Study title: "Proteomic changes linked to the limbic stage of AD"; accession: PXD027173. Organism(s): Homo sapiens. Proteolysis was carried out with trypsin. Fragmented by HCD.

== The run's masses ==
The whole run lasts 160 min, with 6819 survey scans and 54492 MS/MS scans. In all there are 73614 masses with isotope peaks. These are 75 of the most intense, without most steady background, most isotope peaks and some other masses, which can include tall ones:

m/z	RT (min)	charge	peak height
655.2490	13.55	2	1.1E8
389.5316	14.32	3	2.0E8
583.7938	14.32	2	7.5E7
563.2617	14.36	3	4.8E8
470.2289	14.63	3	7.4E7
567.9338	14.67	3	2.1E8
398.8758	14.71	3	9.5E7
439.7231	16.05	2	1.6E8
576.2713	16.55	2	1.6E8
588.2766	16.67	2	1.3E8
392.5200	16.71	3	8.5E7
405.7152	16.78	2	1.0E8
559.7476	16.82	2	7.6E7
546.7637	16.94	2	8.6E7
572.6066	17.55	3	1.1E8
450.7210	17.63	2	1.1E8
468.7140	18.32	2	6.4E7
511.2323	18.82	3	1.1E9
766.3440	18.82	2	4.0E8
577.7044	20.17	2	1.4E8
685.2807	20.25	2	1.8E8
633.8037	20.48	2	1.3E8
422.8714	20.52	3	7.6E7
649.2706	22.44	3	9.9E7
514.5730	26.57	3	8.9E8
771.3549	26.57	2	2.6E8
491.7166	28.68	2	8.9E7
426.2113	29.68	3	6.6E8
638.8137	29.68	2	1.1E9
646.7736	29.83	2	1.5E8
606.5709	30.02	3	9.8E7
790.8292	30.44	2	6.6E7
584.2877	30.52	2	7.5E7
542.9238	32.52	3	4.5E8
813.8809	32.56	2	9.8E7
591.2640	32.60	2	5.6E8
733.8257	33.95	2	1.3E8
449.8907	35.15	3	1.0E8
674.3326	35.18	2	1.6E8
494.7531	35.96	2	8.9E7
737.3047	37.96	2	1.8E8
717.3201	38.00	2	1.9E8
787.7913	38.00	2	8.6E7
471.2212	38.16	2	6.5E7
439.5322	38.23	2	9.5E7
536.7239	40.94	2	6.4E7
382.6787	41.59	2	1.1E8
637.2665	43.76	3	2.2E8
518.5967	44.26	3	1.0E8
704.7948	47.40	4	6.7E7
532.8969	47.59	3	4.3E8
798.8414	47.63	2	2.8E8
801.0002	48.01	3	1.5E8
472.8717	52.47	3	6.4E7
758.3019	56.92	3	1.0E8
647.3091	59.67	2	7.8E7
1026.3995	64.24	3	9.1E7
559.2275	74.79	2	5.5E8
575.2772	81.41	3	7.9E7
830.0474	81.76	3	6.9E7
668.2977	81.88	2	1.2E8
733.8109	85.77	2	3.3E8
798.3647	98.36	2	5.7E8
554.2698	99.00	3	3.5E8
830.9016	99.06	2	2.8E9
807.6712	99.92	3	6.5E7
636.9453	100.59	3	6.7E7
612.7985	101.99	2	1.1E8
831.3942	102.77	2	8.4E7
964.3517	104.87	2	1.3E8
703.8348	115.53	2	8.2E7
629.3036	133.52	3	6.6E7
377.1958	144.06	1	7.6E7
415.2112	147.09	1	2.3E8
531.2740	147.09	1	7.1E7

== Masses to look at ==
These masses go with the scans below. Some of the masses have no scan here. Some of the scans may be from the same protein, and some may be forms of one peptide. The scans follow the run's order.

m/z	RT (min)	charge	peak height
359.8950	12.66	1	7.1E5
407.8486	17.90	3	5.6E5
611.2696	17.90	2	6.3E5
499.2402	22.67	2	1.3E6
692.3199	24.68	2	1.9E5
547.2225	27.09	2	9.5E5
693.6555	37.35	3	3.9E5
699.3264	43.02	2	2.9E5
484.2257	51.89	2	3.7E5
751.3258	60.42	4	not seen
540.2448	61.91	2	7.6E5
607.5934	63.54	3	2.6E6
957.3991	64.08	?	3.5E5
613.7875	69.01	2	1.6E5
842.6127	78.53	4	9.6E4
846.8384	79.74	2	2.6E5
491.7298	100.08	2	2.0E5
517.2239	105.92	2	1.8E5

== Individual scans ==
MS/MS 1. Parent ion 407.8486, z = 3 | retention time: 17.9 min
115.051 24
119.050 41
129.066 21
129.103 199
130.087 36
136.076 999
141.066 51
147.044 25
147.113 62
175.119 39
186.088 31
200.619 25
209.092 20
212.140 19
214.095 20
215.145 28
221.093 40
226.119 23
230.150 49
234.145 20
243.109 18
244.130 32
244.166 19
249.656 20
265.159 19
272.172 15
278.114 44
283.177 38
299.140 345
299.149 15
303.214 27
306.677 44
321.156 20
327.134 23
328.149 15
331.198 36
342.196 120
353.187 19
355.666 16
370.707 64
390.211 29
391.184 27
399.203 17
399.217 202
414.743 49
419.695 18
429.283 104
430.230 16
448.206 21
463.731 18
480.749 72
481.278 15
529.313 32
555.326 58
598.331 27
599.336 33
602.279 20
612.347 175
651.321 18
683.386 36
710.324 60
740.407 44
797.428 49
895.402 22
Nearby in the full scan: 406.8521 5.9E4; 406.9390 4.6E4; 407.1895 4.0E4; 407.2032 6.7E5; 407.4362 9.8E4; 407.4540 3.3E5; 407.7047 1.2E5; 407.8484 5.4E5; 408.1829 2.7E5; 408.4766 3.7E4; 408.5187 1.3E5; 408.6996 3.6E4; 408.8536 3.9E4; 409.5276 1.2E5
Labelled peaks: y1 +K 147.113, y4 +PGK 429.283, y4++ 215.145, y7 +GGS[Phospho] 710.324, y7++ 355.666, y8++ +A 391.184, y9++ +G 419.695, y10 +G 895.402, y10++ 448.206, b2 +YY 327.134, y1-H2O 129.103, y1-NH3 130.087, y5-H3PO4++ 249.656, y6-H3PO4 555.326, y7-H3PO4 612.347, y7-H3PO4++ 306.677, y8-H3PO4 683.386, y8-H3PO4++ 342.196, y9-H3PO4 740.407, y9-H3PO4++ 370.707, y10-H3PO4 797.428, y10-H3PO4++ 399.217, y11-H3PO4++ 480.749, a2 299.140, int. GG 115.051, int. GA 129.066, int. GGA 186.088, int. YG 221.093, int. GGAG 243.109, int. YGG 278.114, int. PGK 283.177, imm(Y) 136.076
ID: YYGGAGGS[Phospho]PGKK
Conf.: very strong
Other possibilities: none close
Source protein: Brain-enriched guanylate kinase-associated protein (BEGAIN, Q9BUH8)

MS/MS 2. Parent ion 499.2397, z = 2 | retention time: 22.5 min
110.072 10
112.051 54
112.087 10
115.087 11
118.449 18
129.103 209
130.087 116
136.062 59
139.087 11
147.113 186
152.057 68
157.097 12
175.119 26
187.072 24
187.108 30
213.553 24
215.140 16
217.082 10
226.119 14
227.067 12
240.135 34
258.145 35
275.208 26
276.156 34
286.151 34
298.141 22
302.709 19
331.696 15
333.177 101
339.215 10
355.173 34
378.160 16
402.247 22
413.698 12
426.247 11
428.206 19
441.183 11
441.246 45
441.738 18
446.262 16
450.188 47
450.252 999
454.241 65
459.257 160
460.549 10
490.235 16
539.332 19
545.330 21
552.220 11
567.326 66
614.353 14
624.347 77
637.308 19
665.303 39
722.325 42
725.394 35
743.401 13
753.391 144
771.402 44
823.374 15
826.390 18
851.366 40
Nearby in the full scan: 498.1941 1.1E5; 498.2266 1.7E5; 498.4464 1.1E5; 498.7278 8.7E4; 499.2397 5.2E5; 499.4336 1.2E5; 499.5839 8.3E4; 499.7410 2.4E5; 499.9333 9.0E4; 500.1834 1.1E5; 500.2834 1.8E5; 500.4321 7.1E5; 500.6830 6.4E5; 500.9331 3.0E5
Labelled peaks: y1 +K 147.113, y2 +E 276.156, y3 +G 333.177, y4 +L 446.262, y5 +V 545.330, b2 +RE 286.151, b4 +S[Phospho]V 552.220, b5 +L 665.303, b6 +G 722.325, b7 +E 851.366, y1-H2O 129.103, y1-NH3 130.087, y2-H2O 258.145, y6-H3PO4 614.353, y7-H3PO4 743.401, b3-H3PO4 355.173, b4-H3PO4 454.241, b5-H3PO4 567.326, b6-H3PO4 624.347, b7-H3PO4 753.391, a5 637.308, a7 823.374, p-H3PO4++ 450.252, p-H2O++ 490.235, int. GE 187.072, imm(R-NH3) 112.087
ID: RES[Phospho]VLGEK
Conf.: very strong
Other possibilities: none close
Source protein: Stonin-2 (STON2, Q8WXE9)

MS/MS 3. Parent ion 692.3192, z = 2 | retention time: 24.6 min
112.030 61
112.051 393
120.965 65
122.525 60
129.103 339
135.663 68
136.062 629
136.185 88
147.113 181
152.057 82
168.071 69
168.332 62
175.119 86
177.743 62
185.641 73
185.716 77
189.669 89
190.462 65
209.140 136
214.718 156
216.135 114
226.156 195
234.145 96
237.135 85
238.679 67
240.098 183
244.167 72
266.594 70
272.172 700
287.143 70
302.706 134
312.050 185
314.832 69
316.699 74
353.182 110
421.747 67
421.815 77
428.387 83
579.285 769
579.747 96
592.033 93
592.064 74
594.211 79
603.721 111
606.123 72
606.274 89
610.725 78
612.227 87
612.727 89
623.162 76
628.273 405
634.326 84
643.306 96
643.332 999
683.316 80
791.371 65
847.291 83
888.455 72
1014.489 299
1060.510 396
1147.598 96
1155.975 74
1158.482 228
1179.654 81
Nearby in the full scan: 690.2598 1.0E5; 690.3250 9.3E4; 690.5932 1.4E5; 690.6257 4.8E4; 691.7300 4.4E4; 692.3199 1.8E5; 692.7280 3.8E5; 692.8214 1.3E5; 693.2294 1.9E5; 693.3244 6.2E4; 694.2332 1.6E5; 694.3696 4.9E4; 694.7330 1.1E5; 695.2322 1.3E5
Labelled peaks: y1 +R 175.119, y2 +P 272.172, y10 1158.482, y10++ 579.747, y11++ +P 628.273, b2 +KP 226.156, b8 888.455, y7-H3PO4 791.371, y10-H3PO4 1060.510, y11-H3PO4++ 579.285, b10-H3PO4 1014.489, p-H3PO4++ 643.332, p-H2O++ 683.316
ID: KPPATTYEGS[Phospho]PR
Conf.: strong
Other possibilities: none close
Source protein: Brain-enriched guanylate kinase-associated protein (BEGAIN, Q9BUH8)

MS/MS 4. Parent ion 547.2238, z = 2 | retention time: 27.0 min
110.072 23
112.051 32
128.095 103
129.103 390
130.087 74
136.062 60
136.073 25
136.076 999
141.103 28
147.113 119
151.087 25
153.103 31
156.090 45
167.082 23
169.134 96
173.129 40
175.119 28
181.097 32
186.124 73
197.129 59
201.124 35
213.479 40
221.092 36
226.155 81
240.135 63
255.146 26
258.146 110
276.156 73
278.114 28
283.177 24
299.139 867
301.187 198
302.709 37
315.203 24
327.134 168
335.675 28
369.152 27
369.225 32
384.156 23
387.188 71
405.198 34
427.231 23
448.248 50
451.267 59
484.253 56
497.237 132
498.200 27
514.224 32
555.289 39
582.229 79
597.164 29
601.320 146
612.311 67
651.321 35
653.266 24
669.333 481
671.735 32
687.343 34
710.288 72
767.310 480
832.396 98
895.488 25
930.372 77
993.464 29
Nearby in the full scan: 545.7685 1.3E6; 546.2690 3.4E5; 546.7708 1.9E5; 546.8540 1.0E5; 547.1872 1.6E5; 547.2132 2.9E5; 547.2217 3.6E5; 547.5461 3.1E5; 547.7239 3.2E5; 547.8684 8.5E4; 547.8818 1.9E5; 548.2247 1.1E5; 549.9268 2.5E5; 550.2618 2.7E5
Compared with scan 1, this peptide measures about 128.09 Da lighter. The peaks in common include that scan's b2 and y1. Moved by the same mass: that scan's y4 to 301.187 (y3 here), y7 to 582.229 (y6 here), y10 to 767.310 (y9 here).
Labelled peaks: y1 +K 147.113, y3 +PG 301.187, y6 +GGS[Phospho] 582.229, y7 +A 653.266, y8 +G 710.288, y9 +G 767.310, y10 +Y 930.372, b2 +YY 327.134, b3 +G 384.156, y1-H2O 129.103, y1-NH3 130.087, y2-H2O 186.124, y3-H2O 283.177, y5-H3PO4 427.231, y6-H3PO4 484.253, y7-H3PO4 555.289, y8-H3PO4 612.311, y9-H3PO4 669.333, y10-H3PO4 832.396, a2 299.139, int. YG 221.092, int. YGG 278.114, imm(Y) 136.076
ID: YYGGAGGS[Phospho]PGK
Conf.: very strong
Other possibilities: none close
Source protein: Brain-enriched guanylate kinase-associated protein (BEGAIN, Q9BUH8)

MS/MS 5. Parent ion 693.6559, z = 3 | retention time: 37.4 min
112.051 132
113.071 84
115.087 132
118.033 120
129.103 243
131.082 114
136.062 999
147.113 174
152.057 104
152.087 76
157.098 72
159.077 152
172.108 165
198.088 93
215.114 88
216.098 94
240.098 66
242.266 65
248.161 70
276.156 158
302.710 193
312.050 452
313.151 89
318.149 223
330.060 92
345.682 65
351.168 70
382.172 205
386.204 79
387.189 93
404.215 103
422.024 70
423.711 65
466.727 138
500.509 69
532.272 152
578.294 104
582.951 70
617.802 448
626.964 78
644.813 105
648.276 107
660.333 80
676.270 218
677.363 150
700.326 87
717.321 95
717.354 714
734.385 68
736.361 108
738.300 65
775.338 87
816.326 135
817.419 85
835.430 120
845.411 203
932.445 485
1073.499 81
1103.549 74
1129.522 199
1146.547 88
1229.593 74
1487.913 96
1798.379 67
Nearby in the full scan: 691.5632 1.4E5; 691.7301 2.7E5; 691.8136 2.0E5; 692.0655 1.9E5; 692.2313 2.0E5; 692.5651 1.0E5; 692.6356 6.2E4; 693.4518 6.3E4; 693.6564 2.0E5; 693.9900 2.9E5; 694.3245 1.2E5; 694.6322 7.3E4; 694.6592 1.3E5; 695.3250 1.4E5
Labelled peaks: y1 +K 147.113, y2 +E 276.156, y3 +Q 404.215, y4 +Q 532.272, y5 +Q 660.333, y6 +G 717.354, b2 +GT 159.077, y1-H2O 129.103, y3-H2O 386.204, y3-NH3 387.189, y6-NH3 700.326, b8-H3PO4 736.361, b8-H2O 816.326, b9-H3PO4 835.430, a2 131.082, int. QSP 313.151, int. PS[Phospho]QSPV 676.270
ID: GTPS[Phospho]QSPVVGRSQ[Deamidated]GQQQEK
Conf.: weak
Other possibilities: GTPSQS[Phospho]PVVGRSQGQQQEK as its M+1 isotope (very weak); GTPS[Phospho]QSPVVGRSQGQQQEK as its M+1 isotope (very weak)
Source protein: Arf-GAP domain and FG repeat-containing protein 1 (AGFG1, P52594)

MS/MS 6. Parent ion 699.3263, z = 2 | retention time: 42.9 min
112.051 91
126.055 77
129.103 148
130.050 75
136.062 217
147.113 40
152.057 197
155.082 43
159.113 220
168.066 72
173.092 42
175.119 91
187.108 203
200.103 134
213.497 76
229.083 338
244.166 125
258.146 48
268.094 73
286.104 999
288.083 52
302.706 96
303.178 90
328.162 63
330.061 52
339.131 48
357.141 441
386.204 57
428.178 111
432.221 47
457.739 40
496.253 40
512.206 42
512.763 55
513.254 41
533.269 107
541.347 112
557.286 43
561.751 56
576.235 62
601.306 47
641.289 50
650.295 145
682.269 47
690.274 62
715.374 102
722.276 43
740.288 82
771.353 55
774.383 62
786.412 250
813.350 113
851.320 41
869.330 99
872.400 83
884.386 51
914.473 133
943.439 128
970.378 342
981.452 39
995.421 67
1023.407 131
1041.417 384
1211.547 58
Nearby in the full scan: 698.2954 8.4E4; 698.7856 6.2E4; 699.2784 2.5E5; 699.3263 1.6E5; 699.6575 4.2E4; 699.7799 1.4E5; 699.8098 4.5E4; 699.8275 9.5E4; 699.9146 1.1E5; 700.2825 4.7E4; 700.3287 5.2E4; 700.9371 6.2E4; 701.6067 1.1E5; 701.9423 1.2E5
Labelled peaks: y1 +R 175.119, y2 +Q 303.178, y3 +E 432.221, y4 +T 533.269, y6 +S[Phospho]L 813.350, y7 +A 884.386, y10 +AQQ 1211.547, b2 +SV 187.108, b3 +A 258.146, b4 +Q 386.204, y6-H3PO4 715.374, y7-H3PO4 786.412, y8-H3PO4 914.473, y8-NH3 995.421, y8-H3PO4++ 457.739, y9-H2O++ 561.751, y10-H3PO4++ 557.286, b5-H2O 496.253, a2 159.113, int. AQQ 328.162
ID: SVAQQAS[Phospho]LTEQR
Conf.: very strong
Other possibilities: none close
Source protein: Isoform 3 of Rap1 GTPase-GDP dissociation stimulator 1 (RAP1GDS1, P52306-3) (or a close relative)

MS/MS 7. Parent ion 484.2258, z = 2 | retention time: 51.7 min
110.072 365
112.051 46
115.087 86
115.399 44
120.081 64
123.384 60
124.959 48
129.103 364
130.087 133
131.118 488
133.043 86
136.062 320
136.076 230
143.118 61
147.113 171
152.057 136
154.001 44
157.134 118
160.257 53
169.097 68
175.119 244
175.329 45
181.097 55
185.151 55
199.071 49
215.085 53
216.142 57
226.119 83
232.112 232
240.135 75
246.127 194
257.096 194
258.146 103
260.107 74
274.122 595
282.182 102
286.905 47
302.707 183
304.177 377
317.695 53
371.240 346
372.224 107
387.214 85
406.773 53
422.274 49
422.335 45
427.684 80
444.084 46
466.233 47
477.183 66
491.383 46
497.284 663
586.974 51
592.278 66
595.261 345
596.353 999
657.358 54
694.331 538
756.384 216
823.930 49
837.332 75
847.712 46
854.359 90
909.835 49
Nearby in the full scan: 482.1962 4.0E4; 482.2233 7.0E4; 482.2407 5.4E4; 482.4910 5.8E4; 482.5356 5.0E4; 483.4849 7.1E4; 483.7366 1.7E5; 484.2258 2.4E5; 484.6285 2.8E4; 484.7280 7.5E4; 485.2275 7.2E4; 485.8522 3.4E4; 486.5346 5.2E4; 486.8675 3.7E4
Labelled peaks: y1 +R 175.119, y3 +PV 371.240, y5 +GS[Phospho] 595.261, y6 +V 694.331, y7 +C[Carbamidomethyl] 854.359, y7++ 427.684, b2 +LC[Carbamidomethyl] 274.122, y5-H3PO4 497.284, y6-H3PO4 596.353, y7-H3PO4 756.384, y7-NH3 837.332, a2 246.127, int. C[Carbamidomethyl]V-CO 232.112, int. C[Carbamidomethyl]V 260.107, imm(C(cam)) 133.043
ID: LC[Carbamidomethyl]VGS[Phospho]PVR
Conf.: very strong
Other possibilities: none close
Source protein: E3 ubiquitin-protein ligase HUWE1 (HUWE1, Q7Z6Z7)

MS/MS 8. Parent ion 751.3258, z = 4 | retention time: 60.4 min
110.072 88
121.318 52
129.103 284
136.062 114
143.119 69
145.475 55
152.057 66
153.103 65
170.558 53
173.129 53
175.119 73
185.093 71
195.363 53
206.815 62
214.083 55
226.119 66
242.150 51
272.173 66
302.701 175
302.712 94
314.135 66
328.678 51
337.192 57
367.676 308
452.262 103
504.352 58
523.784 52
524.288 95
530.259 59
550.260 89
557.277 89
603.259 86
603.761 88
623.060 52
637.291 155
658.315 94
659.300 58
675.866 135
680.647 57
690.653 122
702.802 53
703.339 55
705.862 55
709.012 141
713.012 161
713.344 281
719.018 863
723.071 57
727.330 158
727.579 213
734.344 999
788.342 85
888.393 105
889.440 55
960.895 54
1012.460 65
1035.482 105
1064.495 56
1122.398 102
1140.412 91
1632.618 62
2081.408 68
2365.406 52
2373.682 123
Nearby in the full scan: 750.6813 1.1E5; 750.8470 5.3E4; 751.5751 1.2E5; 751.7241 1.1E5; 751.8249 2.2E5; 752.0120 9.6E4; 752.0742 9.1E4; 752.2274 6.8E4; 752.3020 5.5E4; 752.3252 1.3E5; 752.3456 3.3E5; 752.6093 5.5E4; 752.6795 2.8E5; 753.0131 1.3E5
Labelled peaks: y1 +R 175.119, y6 550.260, y7 +S 637.291, y8 +P 734.344, y8++ 367.676, y12 1064.495, b10 1140.412, b10-H2O 1122.398, b18-H2O++ 960.895, int. PSE 314.135
ID: EDKS[Phospho]PSEESAPTTSPESVSGSVPSSGSSGR
Conf.: weak
Other possibilities: EDKSPS[Phospho]EESAPTTSPESVSGSVPSSGSSGR (very weak)
The fragments leave the site open.
Source protein: UV excision repair protein RAD23 homolog A (RAD23A, P54725), if the peptide is right

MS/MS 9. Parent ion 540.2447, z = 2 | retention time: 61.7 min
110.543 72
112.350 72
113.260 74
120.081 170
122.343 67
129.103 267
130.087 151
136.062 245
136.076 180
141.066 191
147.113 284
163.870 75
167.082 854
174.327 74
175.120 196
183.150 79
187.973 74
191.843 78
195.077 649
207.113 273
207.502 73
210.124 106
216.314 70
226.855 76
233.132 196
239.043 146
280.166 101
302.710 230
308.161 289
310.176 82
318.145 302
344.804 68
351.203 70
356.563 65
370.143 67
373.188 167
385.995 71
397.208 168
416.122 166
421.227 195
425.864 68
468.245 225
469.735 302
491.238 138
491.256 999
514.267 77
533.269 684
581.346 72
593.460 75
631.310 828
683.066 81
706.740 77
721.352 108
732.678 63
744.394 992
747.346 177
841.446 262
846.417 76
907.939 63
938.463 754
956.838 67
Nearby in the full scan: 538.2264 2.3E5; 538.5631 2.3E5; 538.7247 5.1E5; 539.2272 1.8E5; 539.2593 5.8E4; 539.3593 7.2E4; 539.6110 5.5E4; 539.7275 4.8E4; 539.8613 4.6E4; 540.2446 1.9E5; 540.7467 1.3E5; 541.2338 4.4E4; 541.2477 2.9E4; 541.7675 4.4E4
Labelled peaks: y1 +K 147.113, y2 +Y 310.176, y3 +S 397.208, y4 +A 468.245, y5 +Y 631.310, y6 +L 744.394, y7 +P 841.446, y7++ 421.227, b2 +AS[Phospho] 239.043, y1-H2O 129.103, y1-NH3 130.087, b2-H3PO4 141.066, b4-H3PO4 351.203, b5-H3PO4 514.267, p-H3PO4++ 491.256, imm(Y) 136.076
ID: AS[Phospho]PLYASYK
Conf.: very strong
Other possibilities: none close
Source protein: Brain-enriched guanylate kinase-associated protein (BEGAIN, Q9BUH8)

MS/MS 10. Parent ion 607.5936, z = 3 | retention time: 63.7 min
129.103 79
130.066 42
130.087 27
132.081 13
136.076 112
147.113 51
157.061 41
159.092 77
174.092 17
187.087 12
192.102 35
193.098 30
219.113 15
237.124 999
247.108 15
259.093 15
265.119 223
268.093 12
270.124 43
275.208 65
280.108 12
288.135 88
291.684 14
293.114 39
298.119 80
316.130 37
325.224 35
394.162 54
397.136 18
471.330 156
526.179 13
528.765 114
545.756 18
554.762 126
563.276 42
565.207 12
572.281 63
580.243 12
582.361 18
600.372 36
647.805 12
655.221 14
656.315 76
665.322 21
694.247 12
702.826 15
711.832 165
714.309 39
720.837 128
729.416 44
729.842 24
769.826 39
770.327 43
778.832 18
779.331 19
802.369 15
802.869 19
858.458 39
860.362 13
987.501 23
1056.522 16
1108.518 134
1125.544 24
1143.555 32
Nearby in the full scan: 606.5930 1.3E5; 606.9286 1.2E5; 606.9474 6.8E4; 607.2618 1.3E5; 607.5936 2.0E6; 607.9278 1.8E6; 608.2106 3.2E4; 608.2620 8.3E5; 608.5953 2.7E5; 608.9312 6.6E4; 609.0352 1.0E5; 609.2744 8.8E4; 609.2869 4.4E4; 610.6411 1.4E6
Labelled peaks: y1 +K 147.113, y2 +K 275.208, y4 +PV 471.330, y5 +E 600.372, y6 +E 729.416, y7 +E 858.458, y8 +E 987.501, y11++ +WSS[Phospho] 714.309, y12++ +E 778.832, y13++ +Y 860.362, b2 +TY 265.119, b3 +E 394.162, b4 +W 580.243, y1-H2O 129.103, y1-NH3 130.087, y5-H2O 582.361, y5-H2O++ 291.684, y9-H3PO4 1056.522, y9-H3PO4++ 528.765, y10-H3PO4 1143.555, y10-H3PO4++ 572.281, y11-H3PO4++ 665.322, y12-H3PO4++ 729.842, y12-H2O++ 769.826, b2-H2O 247.108, a2 237.124, int. EE 259.093, int. EW-CO 288.135, int. YE 293.114, int. EW-H2O 298.119, int. EW 316.130, int. PVK 325.224, imm(Y) 136.076, imm(W) 159.092, y12-H2O++ isotope 770.327, y12++ isotope 779.331
ID: TYEWSS[Phospho]EEEEPVKK
Conf.: strong
Other possibilities: none close
Source protein: Atlastin-1 (ATL1, Q8WXF7)

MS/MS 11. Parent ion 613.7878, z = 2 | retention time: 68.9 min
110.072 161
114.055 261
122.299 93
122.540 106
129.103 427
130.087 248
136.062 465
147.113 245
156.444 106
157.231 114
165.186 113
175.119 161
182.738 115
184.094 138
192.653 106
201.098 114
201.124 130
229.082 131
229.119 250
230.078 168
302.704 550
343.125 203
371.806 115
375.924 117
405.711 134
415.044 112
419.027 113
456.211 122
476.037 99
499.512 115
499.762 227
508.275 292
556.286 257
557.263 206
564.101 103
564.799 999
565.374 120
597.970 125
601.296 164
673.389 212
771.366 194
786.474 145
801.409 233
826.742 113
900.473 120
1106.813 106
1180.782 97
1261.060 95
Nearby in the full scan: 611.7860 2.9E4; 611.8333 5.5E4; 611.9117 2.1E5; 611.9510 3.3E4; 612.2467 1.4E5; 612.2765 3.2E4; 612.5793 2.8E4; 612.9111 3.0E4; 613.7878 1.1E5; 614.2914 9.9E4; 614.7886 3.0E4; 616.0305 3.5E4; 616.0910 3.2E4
Labelled peaks: y1 +K 147.113, y6 771.366, y9++ +DNL 557.263, b1 +[Acetyl]-A 114.055, b2 +D 229.082, b3 +N 343.125, b4 +L 456.211, y1-H2O 129.103, y1-NH3 130.087, y6-H3PO4 673.389, y7-H3PO4 786.474, y9-H3PO4++ 508.275, p-H3PO4++ 564.799
ID: [Acetyl]-ADNLSDT[Phospho]LKK
Conf.: moderate
Other possibilities: [Acetyl]-ADNLS[Phospho]DTLKK (very weak)
The fragments leave the site open.
Source protein: Isoform 3 of Rap1 GTPase-GDP dissociation stimulator 1 (RAP1GDS1, P52306-3) (or a close relative)

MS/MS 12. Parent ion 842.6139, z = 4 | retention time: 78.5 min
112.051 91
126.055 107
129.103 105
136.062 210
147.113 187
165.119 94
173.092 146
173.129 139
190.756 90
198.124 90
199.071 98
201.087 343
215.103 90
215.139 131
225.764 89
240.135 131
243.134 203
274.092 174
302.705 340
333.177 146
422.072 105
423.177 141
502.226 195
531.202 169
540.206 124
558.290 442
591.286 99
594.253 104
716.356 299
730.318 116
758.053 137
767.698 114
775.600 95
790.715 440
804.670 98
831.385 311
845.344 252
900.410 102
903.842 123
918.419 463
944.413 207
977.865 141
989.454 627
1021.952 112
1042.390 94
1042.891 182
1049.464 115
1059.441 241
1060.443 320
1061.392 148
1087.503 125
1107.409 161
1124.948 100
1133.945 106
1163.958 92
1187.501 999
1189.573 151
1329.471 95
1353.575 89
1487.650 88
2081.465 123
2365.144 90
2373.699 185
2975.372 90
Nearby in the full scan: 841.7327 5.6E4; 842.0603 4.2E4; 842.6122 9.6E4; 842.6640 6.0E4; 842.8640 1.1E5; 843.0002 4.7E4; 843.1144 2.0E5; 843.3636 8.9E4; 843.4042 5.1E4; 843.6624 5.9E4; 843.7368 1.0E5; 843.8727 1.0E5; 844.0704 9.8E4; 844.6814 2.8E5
Labelled peaks: y1 +K 147.113, y3 +GE 333.177, y5 +PQ 558.290, y7 +GT 716.356, y8 +D 831.385, y9 +S 918.419, y10 +A 989.454, y12 +SI 1189.573, b4 502.226, b6 +PM 730.318, b7 +D 845.344, b7++ 423.177, b8 +V 944.413, b9 +D 1059.441, b10 +Q 1187.501, b10++ 594.253, y1-H2O 129.103, y9-H2O 900.410, b12-H3PO4 1353.575, b20-NH3++ 1124.948, int. DV 215.103, b9 isotope 1060.443
ID: REESPMDVDQPS[Phospho]PSAQDTQSIASDGTPQGEK
Conf.: moderate
Other possibilities: REESPMDVDQPSPS[Phospho]AQDTQSIASDGTPQGEK (very weak); REESPMDVDQPSPSAQDT[Phospho]QSIASDGTPQGEK (very weak)
The fragments leave the site open.
Source protein: E3 ubiquitin-protein ligase HUWE1 (HUWE1, Q7Z6Z7)

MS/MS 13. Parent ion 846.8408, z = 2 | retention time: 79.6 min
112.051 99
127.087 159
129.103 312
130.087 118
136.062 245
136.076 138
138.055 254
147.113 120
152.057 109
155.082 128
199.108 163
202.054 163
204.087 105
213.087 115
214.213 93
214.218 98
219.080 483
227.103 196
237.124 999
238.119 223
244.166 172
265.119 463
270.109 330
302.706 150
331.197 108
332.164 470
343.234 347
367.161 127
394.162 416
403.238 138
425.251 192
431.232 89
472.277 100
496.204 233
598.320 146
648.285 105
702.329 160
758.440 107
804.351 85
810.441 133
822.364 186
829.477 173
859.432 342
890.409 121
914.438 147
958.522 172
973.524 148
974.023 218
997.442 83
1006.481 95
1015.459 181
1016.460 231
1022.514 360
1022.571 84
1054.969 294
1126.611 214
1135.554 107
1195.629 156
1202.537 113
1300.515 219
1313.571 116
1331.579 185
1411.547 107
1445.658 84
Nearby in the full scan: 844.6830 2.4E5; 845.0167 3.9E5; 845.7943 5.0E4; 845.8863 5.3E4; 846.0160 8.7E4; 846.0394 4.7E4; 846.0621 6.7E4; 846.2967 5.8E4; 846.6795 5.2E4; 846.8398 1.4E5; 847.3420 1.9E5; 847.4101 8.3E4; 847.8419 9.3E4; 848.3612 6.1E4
Against scan 10, the neutral mass is about 128.09 Da lighter. Recurring here: scan 10's b2, b3 and y1. Shifted by that mass: scan 10's y4 to 343.234 (y3 here), y5 to 472.277 (y4 here).
Labelled peaks: y1 +K 147.113, y3 +PV 343.234, y4 +E 472.277, b2 +TY 265.119, b3 +E 394.162, y1-H2O 129.103, y1-NH3 130.087, y9-H3PO4 1015.459, a2 237.124, imm(Y) 136.076, y9-H3PO4 isotope 1016.460
ID: TYEWS[Phospho]SEEEEPVK
Conf.: weak
Other possibilities: TYEWSS[Phospho]EEEEPVK (weak)
The fragments leave the site open.
Source protein: Atlastin-1 (ATL1, Q8WXF7)

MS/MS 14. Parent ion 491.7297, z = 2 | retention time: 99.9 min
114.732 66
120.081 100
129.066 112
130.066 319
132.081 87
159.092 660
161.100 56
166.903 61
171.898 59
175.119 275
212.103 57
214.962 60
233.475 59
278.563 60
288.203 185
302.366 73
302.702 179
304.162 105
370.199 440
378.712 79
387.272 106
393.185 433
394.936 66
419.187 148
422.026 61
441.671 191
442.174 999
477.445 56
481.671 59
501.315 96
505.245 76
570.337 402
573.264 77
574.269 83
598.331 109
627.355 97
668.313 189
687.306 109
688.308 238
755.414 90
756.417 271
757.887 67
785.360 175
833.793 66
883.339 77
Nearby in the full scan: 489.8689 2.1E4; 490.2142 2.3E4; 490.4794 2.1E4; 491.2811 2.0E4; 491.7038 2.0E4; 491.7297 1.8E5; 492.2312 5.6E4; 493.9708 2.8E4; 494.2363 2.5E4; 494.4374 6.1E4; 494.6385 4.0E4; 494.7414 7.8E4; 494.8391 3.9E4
Labelled peaks: y1 +R 175.119, y2 +L 288.203, y3 +V 387.272, y4 +N 501.315, y5 +S[Phospho] 668.313, b2 +GA 129.066, y5-H3PO4 570.337, y6-H3PO4 756.417, y6-H3PO4++ 378.712, y6-NH3++ 419.187, imm(W) 159.092
ID: GAWS[Phospho]NVLR
Conf.: very strong
Other possibilities: none close
Source protein: ADP/ATP translocase 3 (SLC25A6, P12236) (or a close relative)

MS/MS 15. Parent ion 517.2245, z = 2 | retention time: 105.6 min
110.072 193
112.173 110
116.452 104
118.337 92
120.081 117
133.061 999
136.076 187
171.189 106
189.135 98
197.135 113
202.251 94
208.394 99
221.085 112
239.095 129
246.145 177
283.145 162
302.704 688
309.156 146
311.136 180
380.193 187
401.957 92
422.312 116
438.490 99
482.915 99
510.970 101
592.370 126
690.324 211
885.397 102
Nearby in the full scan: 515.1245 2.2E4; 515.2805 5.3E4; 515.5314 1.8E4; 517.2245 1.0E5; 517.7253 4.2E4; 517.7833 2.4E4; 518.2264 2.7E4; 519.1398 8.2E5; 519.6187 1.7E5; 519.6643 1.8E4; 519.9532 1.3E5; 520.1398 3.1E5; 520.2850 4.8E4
Labelled peaks: y1 +N 133.061, y2 +L 246.145, b2 +YF 311.136, b6-H3PO4 690.324, a2 283.145, a3 380.193, imm(F) 120.081, imm(Y) 136.076
ID: YFPT[Phospho]QALN
Conf.: weak
Other possibilities: none close
Source protein: ADP/ATP translocase 3 (SLC25A6, P12236) (or a close relative), if the peptide is right

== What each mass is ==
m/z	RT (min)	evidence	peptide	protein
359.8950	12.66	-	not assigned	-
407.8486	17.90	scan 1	YYGGAGGS[Phospho]PGKK	BEGAIN
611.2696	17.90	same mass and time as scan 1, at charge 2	YYGGAGGS[Phospho]PGKK	BEGAIN
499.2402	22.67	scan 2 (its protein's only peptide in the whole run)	RES[Phospho]VLGEK	STON2 (rests on one peptide)
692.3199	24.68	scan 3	KPPATTYEGS[Phospho]PR	BEGAIN
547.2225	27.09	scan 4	YYGGAGGS[Phospho]PGK	BEGAIN
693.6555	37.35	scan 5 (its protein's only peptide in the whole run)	GTPS[Phospho]QSPVVGRSQ[Deamidated]GQQQEK (modification uncertain)	AGFG1 (rests on one peptide)
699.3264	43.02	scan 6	SVAQQAS[Phospho]LTEQR	RAP1GDS1 (or a close relative)
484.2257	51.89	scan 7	LC[Carbamidomethyl]VGS[Phospho]PVR	HUWE1
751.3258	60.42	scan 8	EDKS[Phospho]PSEESAPTTSPESVSGSVPSSGSSGR (only a guess)	RAD23A, if the peptide is right
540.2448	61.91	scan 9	AS[Phospho]PLYASYK	BEGAIN
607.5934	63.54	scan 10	TYEWSS[Phospho]EEEEPVKK	ATL1
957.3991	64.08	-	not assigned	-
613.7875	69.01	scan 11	[Acetyl]-ADNLSDT[Phospho]LKK (site uncertain)	RAP1GDS1 (or a close relative)
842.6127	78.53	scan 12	REESPMDVDQPS[Phospho]PSAQDTQSIASDGTPQGEK (site uncertain)	HUWE1
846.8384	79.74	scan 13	TYEWS[Phospho]SEEEEPVK (site uncertain)	ATL1
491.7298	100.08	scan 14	GAWS[Phospho]NVLR	SLC25A6 (or a close relative)
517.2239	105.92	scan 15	YFPT[Phospho]QALN (uncertain)	SLC25A6 (or a close relative), if the peptide is right

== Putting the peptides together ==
- Scans 1, 3, 4 and 9: 4 peptides of Brain-enriched guanylate kinase-associated protein (BEGAIN, Q9BUH8). These scans cover residues 337-348, 448-459 and 464-472 of its 593 residues.
- Scans 6 and 11: 2 peptides of Isoform 3 of Rap1 GTPase-GDP dissociation stimulator 1 (RAP1GDS1, P52306-3). These scans cover residues 2-11 and 543-554 of its 559 residues. Each could also come from a close relative.
- Scans 7 and 12: 2 peptides of E3 ubiquitin-protein ligase HUWE1 (HUWE1, Q7Z6Z7). These scans cover residues 1073-1080 and 3805-3835 of its 4374 residues.
- Scans 10 and 13: 2 peptides of Atlastin-1 (ATL1, Q8WXF7). These scans cover residues 18-31 of its 558 residues.